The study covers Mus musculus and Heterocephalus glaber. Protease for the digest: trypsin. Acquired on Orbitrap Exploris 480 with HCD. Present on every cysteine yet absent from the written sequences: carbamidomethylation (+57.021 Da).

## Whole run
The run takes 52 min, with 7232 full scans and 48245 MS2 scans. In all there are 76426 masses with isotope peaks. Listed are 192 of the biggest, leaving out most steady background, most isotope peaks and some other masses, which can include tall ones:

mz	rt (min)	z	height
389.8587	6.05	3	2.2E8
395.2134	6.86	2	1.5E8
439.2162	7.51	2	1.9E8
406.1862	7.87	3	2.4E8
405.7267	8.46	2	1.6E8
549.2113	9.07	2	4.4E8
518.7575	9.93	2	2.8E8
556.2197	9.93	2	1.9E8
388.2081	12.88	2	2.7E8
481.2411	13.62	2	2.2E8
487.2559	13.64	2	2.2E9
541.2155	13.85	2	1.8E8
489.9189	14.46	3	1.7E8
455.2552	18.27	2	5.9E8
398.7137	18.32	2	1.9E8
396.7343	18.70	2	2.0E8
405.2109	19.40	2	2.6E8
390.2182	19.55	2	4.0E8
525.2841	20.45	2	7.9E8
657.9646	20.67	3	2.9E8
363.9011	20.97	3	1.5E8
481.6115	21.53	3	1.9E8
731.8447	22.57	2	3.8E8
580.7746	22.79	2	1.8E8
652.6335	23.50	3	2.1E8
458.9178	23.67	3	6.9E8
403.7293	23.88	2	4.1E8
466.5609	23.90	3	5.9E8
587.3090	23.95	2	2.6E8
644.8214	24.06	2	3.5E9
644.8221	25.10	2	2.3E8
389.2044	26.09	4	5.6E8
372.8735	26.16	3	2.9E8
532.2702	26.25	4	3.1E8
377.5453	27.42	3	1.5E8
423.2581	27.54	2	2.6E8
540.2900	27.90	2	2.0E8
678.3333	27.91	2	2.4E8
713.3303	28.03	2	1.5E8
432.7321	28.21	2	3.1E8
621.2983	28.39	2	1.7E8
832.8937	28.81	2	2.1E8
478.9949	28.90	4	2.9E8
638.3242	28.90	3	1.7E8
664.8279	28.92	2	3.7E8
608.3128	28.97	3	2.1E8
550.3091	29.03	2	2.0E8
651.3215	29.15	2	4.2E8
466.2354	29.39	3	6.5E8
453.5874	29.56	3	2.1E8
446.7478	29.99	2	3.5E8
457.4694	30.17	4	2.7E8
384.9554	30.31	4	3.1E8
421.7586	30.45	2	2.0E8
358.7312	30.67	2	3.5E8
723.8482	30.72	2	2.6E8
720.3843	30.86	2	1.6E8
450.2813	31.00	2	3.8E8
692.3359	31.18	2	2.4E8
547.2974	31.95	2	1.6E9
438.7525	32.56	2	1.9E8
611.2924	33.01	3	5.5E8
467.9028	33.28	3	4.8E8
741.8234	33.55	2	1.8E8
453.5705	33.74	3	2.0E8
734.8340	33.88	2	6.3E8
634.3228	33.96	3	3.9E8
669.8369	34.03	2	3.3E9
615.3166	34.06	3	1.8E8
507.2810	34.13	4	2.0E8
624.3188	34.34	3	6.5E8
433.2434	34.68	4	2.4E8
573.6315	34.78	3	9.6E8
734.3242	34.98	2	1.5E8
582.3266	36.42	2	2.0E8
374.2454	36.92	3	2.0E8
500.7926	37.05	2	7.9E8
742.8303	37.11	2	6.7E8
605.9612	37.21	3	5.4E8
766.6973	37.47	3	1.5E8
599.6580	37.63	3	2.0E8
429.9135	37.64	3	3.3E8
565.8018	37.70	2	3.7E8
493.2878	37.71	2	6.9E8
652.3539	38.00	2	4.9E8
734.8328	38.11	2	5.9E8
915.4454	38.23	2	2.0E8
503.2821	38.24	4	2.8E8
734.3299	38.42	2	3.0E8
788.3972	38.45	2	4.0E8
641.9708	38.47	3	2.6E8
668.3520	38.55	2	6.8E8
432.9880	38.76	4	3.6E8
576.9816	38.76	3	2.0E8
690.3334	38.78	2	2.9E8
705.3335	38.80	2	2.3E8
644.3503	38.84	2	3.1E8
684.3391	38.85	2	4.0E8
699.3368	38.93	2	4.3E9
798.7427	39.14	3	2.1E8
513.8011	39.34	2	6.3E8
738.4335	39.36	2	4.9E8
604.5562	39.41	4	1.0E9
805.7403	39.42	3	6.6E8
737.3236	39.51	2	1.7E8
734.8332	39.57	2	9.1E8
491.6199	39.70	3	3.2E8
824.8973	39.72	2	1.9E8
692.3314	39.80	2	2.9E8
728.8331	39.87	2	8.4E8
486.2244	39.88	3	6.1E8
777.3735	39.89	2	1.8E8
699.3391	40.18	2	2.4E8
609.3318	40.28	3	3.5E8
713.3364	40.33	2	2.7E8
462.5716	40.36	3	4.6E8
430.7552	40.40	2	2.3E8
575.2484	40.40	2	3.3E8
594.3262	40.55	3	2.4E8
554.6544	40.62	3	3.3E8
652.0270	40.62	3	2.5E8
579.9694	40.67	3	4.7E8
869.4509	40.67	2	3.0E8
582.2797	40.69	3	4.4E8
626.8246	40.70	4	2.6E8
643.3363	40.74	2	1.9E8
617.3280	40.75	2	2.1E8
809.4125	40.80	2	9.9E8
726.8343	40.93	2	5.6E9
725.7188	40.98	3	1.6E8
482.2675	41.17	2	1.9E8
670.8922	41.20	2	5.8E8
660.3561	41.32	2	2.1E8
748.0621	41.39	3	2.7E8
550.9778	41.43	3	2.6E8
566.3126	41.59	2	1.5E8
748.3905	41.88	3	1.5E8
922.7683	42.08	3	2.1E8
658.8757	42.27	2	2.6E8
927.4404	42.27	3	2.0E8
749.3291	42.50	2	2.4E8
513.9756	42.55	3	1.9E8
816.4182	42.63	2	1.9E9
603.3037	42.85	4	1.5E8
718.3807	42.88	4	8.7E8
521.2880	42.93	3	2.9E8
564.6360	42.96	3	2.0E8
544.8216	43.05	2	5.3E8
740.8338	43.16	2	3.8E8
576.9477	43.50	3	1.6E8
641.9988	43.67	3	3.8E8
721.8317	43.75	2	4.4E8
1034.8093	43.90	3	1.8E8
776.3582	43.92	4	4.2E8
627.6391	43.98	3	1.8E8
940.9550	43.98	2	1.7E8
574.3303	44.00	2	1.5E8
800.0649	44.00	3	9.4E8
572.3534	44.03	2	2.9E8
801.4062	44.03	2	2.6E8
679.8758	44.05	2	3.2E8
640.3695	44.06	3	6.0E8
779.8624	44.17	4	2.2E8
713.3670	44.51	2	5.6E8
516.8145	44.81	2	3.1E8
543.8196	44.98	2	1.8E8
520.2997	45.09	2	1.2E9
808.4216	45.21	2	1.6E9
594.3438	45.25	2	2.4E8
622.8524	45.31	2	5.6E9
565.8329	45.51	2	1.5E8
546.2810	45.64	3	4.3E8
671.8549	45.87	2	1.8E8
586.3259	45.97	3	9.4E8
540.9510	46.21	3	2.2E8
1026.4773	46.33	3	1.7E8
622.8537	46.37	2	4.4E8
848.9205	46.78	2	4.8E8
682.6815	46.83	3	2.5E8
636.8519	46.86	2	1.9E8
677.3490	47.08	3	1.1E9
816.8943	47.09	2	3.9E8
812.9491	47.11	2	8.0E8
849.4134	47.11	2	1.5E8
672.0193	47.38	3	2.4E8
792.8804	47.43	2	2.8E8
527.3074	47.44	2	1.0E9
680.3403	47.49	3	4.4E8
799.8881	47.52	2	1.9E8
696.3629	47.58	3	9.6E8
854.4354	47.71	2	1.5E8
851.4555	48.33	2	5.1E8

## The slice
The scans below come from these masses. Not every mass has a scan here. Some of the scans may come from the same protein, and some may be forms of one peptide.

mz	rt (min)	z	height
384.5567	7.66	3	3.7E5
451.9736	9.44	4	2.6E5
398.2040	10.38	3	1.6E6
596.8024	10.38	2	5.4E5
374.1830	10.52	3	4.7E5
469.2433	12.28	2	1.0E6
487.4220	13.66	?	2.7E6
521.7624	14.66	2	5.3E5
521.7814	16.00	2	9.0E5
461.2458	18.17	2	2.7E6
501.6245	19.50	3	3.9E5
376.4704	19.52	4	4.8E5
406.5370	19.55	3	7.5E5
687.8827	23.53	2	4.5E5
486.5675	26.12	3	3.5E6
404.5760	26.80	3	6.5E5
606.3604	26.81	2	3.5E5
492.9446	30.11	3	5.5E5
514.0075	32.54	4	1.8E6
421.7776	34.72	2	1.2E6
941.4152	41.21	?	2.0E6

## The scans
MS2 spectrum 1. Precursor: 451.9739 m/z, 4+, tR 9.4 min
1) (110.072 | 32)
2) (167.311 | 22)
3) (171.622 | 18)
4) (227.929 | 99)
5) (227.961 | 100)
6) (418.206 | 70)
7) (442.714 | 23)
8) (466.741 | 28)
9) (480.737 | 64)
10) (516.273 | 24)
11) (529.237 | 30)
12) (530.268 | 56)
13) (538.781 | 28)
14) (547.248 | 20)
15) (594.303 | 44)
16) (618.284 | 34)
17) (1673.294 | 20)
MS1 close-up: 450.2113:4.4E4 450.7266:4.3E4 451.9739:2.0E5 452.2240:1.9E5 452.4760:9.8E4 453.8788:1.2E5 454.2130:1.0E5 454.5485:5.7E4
Candidate peptides:
#1 ALEHHRSEVQAEQDR 0.90
Assigned peaks: 110.07: imm(H) | 418.21: y3 | 480.74: b8^2+ | 529.24: y4-H2O | 530.27: b9^2+ | 547.25: y4 | 594.30: b10^2+ | 618.28: y5

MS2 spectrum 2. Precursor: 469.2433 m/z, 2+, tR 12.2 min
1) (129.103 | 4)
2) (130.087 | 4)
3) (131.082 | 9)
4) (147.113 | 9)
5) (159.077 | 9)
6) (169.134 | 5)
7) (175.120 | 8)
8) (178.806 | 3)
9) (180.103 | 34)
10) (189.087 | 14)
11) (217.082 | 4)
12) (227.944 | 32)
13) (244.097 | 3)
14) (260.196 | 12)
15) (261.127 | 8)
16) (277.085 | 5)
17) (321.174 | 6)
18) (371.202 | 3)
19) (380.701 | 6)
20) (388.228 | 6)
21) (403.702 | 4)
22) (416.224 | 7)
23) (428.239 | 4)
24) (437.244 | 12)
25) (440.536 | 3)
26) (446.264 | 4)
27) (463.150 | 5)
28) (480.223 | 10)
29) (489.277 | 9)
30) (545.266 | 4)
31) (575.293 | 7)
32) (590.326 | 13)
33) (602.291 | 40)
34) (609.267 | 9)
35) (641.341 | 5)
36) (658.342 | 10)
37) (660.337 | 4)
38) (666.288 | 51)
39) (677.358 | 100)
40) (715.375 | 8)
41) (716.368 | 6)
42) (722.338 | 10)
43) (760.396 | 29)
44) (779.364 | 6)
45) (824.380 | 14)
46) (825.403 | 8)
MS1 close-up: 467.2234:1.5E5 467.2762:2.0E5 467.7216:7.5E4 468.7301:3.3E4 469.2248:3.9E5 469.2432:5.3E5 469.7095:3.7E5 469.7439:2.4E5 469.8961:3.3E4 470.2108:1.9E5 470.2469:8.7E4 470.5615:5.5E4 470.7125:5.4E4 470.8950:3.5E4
Candidate peptides:
#1 IM[Oxidation]STTNVR 0.99
Assigned peaks: 175.12: y1 | 261.13: b2 | 371.20: y3-NH3 | 388.23: y3 | 437.24: parent-CH4SO^2+ | 489.28: y4 | 590.33: y5 | 660.34: y6-NH3 | 677.36: y6 | 760.40: y7-CH4SO

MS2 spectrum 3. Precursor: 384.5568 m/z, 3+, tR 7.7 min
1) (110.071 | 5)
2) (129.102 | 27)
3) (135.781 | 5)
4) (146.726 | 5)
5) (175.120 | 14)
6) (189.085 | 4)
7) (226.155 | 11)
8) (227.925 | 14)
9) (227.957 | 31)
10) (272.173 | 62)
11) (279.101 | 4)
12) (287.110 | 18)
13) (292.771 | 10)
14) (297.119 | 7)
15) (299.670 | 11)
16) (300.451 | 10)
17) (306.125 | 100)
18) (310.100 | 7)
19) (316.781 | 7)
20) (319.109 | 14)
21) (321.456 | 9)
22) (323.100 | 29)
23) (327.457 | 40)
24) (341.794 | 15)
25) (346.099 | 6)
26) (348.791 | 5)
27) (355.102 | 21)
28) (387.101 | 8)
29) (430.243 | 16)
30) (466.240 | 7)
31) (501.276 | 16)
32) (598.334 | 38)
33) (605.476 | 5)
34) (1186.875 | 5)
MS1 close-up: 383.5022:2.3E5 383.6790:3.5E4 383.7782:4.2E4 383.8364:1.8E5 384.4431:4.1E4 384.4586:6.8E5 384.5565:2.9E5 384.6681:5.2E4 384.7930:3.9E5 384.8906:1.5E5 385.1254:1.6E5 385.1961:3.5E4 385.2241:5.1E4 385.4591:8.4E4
Candidate peptides:
#1 KAEPKPASAPR 0.99
Assigned peaks: 175.12: y1 | 272.17: y2 | 299.67: y6^2+ | 430.24: y4 | 501.28: y5 | 598.33: y6

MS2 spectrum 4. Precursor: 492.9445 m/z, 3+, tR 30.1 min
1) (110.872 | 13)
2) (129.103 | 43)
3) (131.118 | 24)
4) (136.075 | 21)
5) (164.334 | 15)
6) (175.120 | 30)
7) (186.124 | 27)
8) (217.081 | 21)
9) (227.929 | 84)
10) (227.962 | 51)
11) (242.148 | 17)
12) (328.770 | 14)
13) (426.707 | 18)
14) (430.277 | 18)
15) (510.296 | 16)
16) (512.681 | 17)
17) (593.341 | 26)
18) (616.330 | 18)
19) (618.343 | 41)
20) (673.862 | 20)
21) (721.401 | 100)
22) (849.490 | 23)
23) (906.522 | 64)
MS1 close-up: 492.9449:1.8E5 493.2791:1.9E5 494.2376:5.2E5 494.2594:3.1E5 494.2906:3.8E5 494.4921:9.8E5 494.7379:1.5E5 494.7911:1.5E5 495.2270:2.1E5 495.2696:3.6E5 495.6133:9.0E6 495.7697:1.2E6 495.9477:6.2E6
Candidate peptides:
#1 LQSEIGKGAYGVVR 0.99
Assigned peaks: 136.08: imm(Y) | 175.12: y1 | 186.12: internal GK | 217.08: internal SE | 242.15: b2 | 430.28: y4 | 510.30: y10^2+ | 593.34: y5 | 618.34: y12^2+ | 673.86: y13-NH3^2+ | 721.40: y7 | 849.49: y8 | 906.52: y9

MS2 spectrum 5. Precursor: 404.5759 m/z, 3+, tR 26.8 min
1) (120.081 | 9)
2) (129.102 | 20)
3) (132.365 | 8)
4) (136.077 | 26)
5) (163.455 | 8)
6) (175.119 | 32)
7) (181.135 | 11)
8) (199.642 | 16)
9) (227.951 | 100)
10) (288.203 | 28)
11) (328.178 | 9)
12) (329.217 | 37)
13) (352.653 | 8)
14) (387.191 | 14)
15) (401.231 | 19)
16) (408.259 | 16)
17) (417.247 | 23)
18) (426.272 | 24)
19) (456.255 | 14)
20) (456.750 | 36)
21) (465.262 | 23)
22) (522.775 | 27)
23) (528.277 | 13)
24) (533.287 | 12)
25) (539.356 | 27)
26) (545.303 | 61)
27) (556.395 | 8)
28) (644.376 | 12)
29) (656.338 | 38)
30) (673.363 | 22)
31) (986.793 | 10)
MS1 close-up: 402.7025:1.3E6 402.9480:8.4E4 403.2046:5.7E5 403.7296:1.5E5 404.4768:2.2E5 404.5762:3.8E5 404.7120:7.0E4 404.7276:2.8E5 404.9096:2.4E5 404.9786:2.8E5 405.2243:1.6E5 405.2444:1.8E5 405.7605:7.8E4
Candidate peptides:
#1 KVTPLQQELR 0.99
Assigned peaks: 175.12: y1 | 288.20: y2 | 328.18: y5-H2O^2+ | 329.22: b3 | 408.26: b4-H2O | 417.25: y3 | 426.27: b4 | 528.28: y4-NH3 | 539.36: b5 | 545.30: y4 | 656.34: y5-NH3 | 673.36: y5

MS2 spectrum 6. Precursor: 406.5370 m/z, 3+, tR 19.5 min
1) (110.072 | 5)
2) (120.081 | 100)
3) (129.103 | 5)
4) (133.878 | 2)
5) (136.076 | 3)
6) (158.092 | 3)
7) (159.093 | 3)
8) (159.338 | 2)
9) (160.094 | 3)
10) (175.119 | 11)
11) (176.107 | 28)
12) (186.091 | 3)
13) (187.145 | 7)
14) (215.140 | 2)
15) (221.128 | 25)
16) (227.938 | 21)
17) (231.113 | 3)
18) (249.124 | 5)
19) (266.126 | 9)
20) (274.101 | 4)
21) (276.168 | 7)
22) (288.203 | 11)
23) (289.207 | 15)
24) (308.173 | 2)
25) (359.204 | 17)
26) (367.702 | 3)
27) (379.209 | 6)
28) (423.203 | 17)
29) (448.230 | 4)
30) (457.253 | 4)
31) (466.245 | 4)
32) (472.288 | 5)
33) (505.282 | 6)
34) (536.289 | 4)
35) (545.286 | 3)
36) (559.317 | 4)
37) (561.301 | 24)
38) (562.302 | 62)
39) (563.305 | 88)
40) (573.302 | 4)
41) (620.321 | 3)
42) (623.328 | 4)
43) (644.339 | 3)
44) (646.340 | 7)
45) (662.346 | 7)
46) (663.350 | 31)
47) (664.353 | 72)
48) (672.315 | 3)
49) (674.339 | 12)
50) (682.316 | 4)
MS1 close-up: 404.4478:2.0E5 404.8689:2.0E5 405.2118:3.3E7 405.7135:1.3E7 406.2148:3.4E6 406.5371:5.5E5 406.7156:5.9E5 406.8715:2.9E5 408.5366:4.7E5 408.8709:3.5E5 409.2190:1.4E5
Candidate peptides:
#1 AGHLSESLM[Oxidation]TR 0.90
Assigned peaks: 110.07: imm(H) | 158.09: y1-NH3 | 175.12: y1 | 266.13: b3 | 276.17: y2 | 359.20: y3-CH4SO | 379.21: b4 | 423.20: y3 | 448.23: b5-H2O | 466.25: b5 | 472.29: y4-CH4SO | 536.29: y4 | 682.32: b7

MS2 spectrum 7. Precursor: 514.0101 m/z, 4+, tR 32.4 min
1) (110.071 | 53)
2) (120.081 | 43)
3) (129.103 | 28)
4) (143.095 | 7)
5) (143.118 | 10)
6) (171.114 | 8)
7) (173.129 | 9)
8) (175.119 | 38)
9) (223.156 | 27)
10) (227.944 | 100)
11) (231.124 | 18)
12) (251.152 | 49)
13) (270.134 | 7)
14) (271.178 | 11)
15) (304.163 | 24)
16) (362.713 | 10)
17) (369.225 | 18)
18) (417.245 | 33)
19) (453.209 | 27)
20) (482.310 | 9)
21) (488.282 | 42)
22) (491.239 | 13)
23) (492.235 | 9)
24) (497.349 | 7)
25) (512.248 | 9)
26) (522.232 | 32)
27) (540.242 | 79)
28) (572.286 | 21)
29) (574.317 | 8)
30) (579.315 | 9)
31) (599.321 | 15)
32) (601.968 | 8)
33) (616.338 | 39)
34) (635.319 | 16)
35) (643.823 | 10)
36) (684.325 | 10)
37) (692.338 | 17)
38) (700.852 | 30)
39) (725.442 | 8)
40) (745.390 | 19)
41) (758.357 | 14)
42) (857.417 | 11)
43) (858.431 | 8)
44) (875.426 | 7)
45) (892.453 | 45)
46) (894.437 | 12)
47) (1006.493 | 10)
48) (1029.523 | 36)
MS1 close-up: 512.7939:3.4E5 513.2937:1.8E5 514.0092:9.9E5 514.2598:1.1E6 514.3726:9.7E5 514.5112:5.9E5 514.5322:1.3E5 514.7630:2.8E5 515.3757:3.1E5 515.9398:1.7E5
Candidate peptides:
#1 HLSDSINEKHFEQAIER 0.99
Assigned peaks: 110.07: imm(H) | 120.08: imm(F) | 175.12: y1 | 223.16: a2 | 251.15: b2 | 304.16: y2 | 417.25: y3 | 453.21: b4 | 488.28: y4 | 512.25: a5 | 522.23: b5-H2O | 540.24: b5 | 572.29: b10-H2O^2+ | 579.32: y9^2+ | 599.32: y5-NH3 | 616.34: y5 | 635.32: b6-H2O | 643.82: y10^2+ | 692.34: y11-NH3^2+ | 700.85: y11^2+ | 745.39: y6 | 858.43: y14^2+ | 875.43: b15^2+ | 892.45: y7 | 1006.49: b9-H2O | 1029.52: y8

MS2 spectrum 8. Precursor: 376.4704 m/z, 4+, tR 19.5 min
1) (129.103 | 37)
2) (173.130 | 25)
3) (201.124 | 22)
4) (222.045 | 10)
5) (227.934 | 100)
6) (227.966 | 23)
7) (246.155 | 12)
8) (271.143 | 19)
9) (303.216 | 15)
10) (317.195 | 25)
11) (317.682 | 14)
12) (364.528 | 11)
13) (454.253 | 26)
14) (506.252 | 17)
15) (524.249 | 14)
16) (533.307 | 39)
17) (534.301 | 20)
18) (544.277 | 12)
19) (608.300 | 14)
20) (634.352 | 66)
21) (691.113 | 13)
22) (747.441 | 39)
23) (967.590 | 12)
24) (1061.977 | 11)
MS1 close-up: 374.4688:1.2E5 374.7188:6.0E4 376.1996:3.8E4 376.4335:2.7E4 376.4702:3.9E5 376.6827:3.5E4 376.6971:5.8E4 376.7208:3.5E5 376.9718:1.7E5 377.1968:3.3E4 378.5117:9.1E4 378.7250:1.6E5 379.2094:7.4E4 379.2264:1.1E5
Candidate peptides:
#1 LQDKATVLTTERK 0.90
Assigned peaks: 129.10: y1-H2O | 303.22: y2 | 317.68: y5^2+ | 533.31: y4 | 634.35: y5 | 747.44: y6

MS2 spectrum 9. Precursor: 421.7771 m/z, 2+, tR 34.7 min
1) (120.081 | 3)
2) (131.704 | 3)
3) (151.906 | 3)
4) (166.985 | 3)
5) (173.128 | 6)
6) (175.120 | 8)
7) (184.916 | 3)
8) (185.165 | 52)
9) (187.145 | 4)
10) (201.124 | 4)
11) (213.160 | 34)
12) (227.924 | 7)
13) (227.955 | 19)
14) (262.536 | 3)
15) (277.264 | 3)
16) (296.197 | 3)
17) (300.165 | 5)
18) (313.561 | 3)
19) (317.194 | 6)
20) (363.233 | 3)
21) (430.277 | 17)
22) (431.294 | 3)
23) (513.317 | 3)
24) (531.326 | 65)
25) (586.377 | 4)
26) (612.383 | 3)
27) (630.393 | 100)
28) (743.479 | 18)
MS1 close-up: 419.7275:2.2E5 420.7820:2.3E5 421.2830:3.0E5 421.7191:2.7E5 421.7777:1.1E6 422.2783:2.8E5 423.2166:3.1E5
Candidate peptides:
#1 VLVTLAAR 0.99
Assigned peaks: 173.13: internal VT-CO | 175.12: y1 | 185.17: a2 | 201.12: internal VT | 213.16: b2 | 300.17: y3-NH3 | 317.19: y3 | 430.28: y4 | 513.32: y5-H2O | 531.33: y5 | 612.38: y6-H2O | 630.39: y6 | 743.48: y7

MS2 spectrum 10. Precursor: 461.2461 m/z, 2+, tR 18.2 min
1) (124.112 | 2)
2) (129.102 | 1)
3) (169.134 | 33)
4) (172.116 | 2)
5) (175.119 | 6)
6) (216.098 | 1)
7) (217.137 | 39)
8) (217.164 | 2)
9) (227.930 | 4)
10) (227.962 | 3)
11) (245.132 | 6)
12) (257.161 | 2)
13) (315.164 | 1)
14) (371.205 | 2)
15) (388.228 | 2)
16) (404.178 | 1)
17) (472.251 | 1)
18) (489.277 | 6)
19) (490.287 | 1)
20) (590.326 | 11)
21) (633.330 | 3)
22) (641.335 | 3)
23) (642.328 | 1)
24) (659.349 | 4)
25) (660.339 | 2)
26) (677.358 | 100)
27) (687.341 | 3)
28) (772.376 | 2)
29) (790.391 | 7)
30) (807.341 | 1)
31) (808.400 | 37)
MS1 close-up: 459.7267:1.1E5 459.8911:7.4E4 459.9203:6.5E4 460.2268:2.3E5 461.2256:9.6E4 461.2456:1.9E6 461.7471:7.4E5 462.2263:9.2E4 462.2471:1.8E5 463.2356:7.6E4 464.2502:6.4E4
Relative to scan 2, this peptide measures about 15.99 Da lighter. Recurring here: scan 2's y1, y3, y4, y5 and y6. Shifted by that mass: scan 2's b2 to 245.13.
Candidate peptides:
#1 IMSTTNVR 0.99
Assigned peaks: 175.12: y1 | 216.10: internal TN | 217.14: a2 | 245.13: b2 | 257.16: y2-NH3 | 315.16: internal TNV | 371.21: y3-NH3 | 388.23: y3 | 404.18: internal STTN | 472.25: y4-NH3 | 489.28: y4 | 590.33: y5 | 659.35: y6-H2O | 660.34: y6-NH3 | 677.36: y6 | 790.39: y7-H2O | 808.40: y7

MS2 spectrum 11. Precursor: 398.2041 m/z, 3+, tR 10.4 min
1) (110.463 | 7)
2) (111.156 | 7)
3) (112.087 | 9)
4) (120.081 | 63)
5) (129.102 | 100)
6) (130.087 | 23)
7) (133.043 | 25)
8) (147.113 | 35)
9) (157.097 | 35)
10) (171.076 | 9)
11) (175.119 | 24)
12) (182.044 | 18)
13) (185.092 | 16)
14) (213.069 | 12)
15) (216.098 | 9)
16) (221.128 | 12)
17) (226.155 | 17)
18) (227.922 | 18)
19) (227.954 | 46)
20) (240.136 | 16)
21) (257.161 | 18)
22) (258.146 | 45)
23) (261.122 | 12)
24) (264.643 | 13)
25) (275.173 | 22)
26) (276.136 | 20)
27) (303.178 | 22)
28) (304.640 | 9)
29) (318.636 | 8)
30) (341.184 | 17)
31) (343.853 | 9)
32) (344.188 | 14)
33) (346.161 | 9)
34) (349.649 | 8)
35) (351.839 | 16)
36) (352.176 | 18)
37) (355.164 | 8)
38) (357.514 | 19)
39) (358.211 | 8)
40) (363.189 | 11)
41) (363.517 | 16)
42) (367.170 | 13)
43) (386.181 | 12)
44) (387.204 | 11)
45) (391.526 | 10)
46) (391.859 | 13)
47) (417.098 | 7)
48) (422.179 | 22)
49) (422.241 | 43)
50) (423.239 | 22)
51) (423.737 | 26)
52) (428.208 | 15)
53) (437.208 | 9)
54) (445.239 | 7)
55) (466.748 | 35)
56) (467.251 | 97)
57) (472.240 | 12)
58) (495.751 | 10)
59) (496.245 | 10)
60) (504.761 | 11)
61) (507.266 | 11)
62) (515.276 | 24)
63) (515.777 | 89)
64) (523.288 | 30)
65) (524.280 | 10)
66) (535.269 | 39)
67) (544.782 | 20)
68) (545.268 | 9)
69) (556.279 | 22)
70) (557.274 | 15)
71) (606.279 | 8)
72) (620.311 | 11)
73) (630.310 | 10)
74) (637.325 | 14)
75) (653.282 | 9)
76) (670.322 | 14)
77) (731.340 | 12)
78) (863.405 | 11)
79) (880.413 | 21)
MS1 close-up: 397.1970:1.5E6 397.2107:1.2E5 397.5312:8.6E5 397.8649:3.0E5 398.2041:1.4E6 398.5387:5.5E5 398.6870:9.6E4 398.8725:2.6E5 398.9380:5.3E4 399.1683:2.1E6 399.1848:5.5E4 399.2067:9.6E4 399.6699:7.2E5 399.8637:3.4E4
Candidate peptides:
#1 SPKDQNTFQK 0.99
Assigned peaks: 120.08: imm(F) | 129.10: y1-H2O | 130.09: y1-NH3 | 147.11: y1 | 157.10: b3^2+ | 185.09: b2 | 257.16: y2-H2O | 258.15: y2-NH3 | 275.17: y2 | 341.18: internal PKD | 386.18: b7^2+ | 422.24: y3 | 428.21: b4 | 495.75: y8-H2O^2+ | 496.25: y8-NH3^2+ | 504.76: y8^2+ | 523.29: y4 | 544.78: y9-NH3^2+ | 556.28: b5 | 620.31: y5-NH3 | 637.33: y5 | 653.28: b6-NH3 | 670.32: b6 | 863.41: y7-NH3 | 880.41: y7

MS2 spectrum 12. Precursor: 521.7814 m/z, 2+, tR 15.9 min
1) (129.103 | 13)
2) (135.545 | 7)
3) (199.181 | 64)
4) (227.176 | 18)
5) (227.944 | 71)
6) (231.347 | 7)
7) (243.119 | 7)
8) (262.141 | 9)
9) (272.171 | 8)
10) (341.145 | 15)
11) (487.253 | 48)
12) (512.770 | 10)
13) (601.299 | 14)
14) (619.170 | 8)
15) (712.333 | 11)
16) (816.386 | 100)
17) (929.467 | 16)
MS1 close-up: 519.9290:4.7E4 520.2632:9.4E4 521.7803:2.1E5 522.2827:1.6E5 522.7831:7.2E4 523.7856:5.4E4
Candidate peptides:
#1 LLSQNPQDK 0.99
Assigned peaks: 129.10: y1-H2O | 199.18: a2 | 227.18: b2 | 262.14: y2 | 341.15: internal PQD | 487.25: y4 | 512.77: parent-H2O^2+ | 601.30: y5 | 712.33: y6-NH3 | 816.39: y7 | 929.47: y8

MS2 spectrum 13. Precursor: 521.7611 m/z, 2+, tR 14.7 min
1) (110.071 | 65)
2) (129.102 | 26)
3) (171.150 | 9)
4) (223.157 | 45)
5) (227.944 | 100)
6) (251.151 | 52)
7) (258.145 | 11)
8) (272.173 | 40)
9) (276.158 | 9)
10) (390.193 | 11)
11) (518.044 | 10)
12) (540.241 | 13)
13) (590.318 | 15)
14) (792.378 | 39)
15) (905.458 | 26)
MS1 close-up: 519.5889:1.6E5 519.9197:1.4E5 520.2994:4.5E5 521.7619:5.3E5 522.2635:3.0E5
Candidate peptides:
#1 HLSDSINEK 0.99
Assigned peaks: 110.07: imm(H) | 129.10: y1-H2O | 223.16: a2 | 251.15: b2 | 258.15: y2-H2O | 276.16: y2 | 390.19: y3 | 540.24: b5 | 590.32: y5 | 792.38: y7 | 905.46: y8

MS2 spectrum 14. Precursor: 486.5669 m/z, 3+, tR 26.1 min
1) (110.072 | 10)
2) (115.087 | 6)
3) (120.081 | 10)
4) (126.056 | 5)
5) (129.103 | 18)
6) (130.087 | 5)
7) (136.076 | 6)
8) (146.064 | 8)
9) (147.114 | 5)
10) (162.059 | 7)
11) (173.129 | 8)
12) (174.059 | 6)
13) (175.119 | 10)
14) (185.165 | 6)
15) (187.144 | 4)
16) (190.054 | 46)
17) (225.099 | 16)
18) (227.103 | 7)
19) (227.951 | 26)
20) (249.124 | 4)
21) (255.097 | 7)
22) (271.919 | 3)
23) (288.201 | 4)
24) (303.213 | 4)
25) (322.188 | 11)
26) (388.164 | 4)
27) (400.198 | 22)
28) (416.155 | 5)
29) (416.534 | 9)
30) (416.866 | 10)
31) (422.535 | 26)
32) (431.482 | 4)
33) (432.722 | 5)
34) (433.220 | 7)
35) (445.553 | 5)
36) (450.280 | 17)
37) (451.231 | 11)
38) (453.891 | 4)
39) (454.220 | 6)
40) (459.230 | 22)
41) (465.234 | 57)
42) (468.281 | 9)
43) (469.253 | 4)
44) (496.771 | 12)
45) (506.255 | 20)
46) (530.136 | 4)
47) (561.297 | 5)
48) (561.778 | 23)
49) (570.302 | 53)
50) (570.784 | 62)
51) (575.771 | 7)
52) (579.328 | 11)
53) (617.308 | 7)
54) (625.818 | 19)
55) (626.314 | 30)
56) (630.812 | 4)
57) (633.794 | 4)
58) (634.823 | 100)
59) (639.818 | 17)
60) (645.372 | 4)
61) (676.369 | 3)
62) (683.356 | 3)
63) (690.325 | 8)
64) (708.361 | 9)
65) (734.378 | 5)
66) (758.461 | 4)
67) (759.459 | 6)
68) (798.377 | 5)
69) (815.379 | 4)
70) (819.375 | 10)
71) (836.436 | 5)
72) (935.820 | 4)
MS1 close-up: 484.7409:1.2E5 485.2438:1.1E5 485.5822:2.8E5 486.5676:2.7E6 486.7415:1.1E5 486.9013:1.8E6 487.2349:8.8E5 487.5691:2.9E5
Candidate peptides:
#1 [Acetyl]-M[Oxidation]EFRQEEFRK 0.99
Assigned peaks: 120.08: imm(F) | 129.10: y1-H2O | 130.09: y1-NH3 | 147.11: y1 | 162.06: a1 | 190.05: b1 | 255.10: b2-CH4SO | 303.21: y2 | 433.22: internal EFR | 450.28: y3 | 465.23: parent-CH4SO^3+ | 496.77: y7^2+ | 561.30: y8-H2O^2+ | 561.78: y8-NH3^2+ | 570.30: y8^2+ | 579.33: y4 | 625.82: y9-H2O^2+ | 626.31: y9-NH3^2+ | 634.82: y9^2+ | 708.36: y5 | 836.44: y6

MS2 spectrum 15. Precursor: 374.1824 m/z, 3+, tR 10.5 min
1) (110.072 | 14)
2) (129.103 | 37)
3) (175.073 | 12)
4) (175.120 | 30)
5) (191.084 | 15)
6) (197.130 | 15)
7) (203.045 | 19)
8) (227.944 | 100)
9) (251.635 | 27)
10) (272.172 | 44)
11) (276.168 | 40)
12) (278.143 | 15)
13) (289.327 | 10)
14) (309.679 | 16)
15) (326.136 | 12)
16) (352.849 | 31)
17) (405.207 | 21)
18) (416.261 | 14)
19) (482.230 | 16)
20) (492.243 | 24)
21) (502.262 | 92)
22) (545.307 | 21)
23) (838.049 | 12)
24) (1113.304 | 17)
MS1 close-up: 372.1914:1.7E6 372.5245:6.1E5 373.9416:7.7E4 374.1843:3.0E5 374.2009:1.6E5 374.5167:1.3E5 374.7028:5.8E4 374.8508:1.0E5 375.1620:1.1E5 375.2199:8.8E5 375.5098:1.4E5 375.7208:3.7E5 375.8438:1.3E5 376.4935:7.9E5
Candidate peptides:
#1 M[Oxidation]LDKDPETR 0.80
Assigned peaks: 175.12: y1 | 197.13: b2-CH4SO | 251.64: y4^2+ | 276.17: y2 | 352.85: parent-CH4SO^3+ | 405.21: y3 | 502.26: y4

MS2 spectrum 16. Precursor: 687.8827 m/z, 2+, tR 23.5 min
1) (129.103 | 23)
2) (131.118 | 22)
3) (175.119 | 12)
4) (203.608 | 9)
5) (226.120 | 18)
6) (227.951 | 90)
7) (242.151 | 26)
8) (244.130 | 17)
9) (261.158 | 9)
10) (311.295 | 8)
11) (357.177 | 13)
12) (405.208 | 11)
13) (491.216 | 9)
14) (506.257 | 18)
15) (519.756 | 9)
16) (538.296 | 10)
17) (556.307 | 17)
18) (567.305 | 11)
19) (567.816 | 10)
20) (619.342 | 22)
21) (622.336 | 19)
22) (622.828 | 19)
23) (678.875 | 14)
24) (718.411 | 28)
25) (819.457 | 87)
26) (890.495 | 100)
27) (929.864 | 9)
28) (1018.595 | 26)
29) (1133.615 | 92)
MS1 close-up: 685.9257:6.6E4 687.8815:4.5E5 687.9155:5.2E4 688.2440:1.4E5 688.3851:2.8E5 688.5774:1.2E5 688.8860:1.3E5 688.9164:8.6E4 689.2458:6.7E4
Compared with scan 8, this peptide measures about 128.10 Da lighter. Shifted by that mass: scan 8's y2 to 175.12 (y1 here), y4 to 405.21 (y3 here), y5 to 506.26 (y4 here), y6 to 619.34 (y5 here).
Candidate peptides:
#1 LQDKATVLTTER 0.99
Assigned peaks: 175.12: y1 | 242.15: b2 | 244.13: internal DK | 357.18: b3 | 405.21: y3 | 506.26: y4 | 538.30: b5-H2O | 556.31: b5 | 567.31: y10^2+ | 619.34: y5 | 622.34: y11-H2O^2+ | 622.83: y11-NH3^2+ | 678.88: parent-H2O^2+ | 718.41: y6 | 819.46: y7 | 890.50: y8 | 1018.60: y9 | 1133.62: y10

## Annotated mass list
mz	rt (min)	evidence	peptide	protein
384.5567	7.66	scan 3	KAEPKPASAPR	Afg3l2
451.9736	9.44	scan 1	ALEHHRSEVQAEQDR	Immt
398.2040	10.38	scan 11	SPKDQNTFQK	Tbrg4
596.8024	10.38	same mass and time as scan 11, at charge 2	SPKDQNTFQK	Tbrg4
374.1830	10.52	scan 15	M[Oxidation]LDKDPETR (uncertain)	Camkk1, if the peptide is right
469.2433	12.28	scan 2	IM[Oxidation]STTNVR	Slc17a7
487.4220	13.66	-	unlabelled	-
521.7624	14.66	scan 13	HLSDSINEK	Afg3l2
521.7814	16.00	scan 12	LLSQNPQDK	Tbrg4
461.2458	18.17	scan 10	IMSTTNVR	Slc17a7
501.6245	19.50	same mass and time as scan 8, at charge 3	LQDKATVLTTERK	Prpf19
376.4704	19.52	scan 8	LQDKATVLTTERK	Prpf19
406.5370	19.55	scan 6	AGHLSESLM[Oxidation]TR	Tbrg4
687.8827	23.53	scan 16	LQDKATVLTTER	Prpf19
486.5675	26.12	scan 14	[Acetyl]-M[Oxidation]EFRQEEFRK	Slc17a7
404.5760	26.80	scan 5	KVTPLQQELR	Tbrg4
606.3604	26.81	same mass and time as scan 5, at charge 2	KVTPLQQELR	Tbrg4
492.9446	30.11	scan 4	LQSEIGKGAYGVVR	Camkk1
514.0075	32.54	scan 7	HLSDSINEKHFEQAIER	Afg3l2
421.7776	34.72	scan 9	VLVTLAAR	Tbrg4
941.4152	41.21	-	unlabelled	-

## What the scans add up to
- Scans 2, 10 and 14: 2 peptides of Vesicular glutamate transporter 1 (Slc17a7, Q3TXX4, Mus musculus). These scans cover residues 1-10 and 370-377 of its 560 residues.
- Scans 3, 7 and 13: 3 peptides of AFG3-like protein 2 isoform X1 (Afg3l2, A0AAX6TK98, Heterocephalus glaber). These scans cover residues 98-108 and 537-553 of its 816 residues.
- Scans 5, 6, 9, 11 and 12: 5 peptides of FAST kinase domain-containing protein 4 (Tbrg4, A0AAX6SL47, Heterocephalus glaber). These scans cover residues 111-119, 232-242, 262-269, 445-454 and 487-496 of its 630 residues.
- Scans 8 and 16: 2 peptides of Pre-mRNA-processing factor 19 (Prpf19, Q99KP6, Mus musculus). These scans cover residues 176-188 of its 504 residues.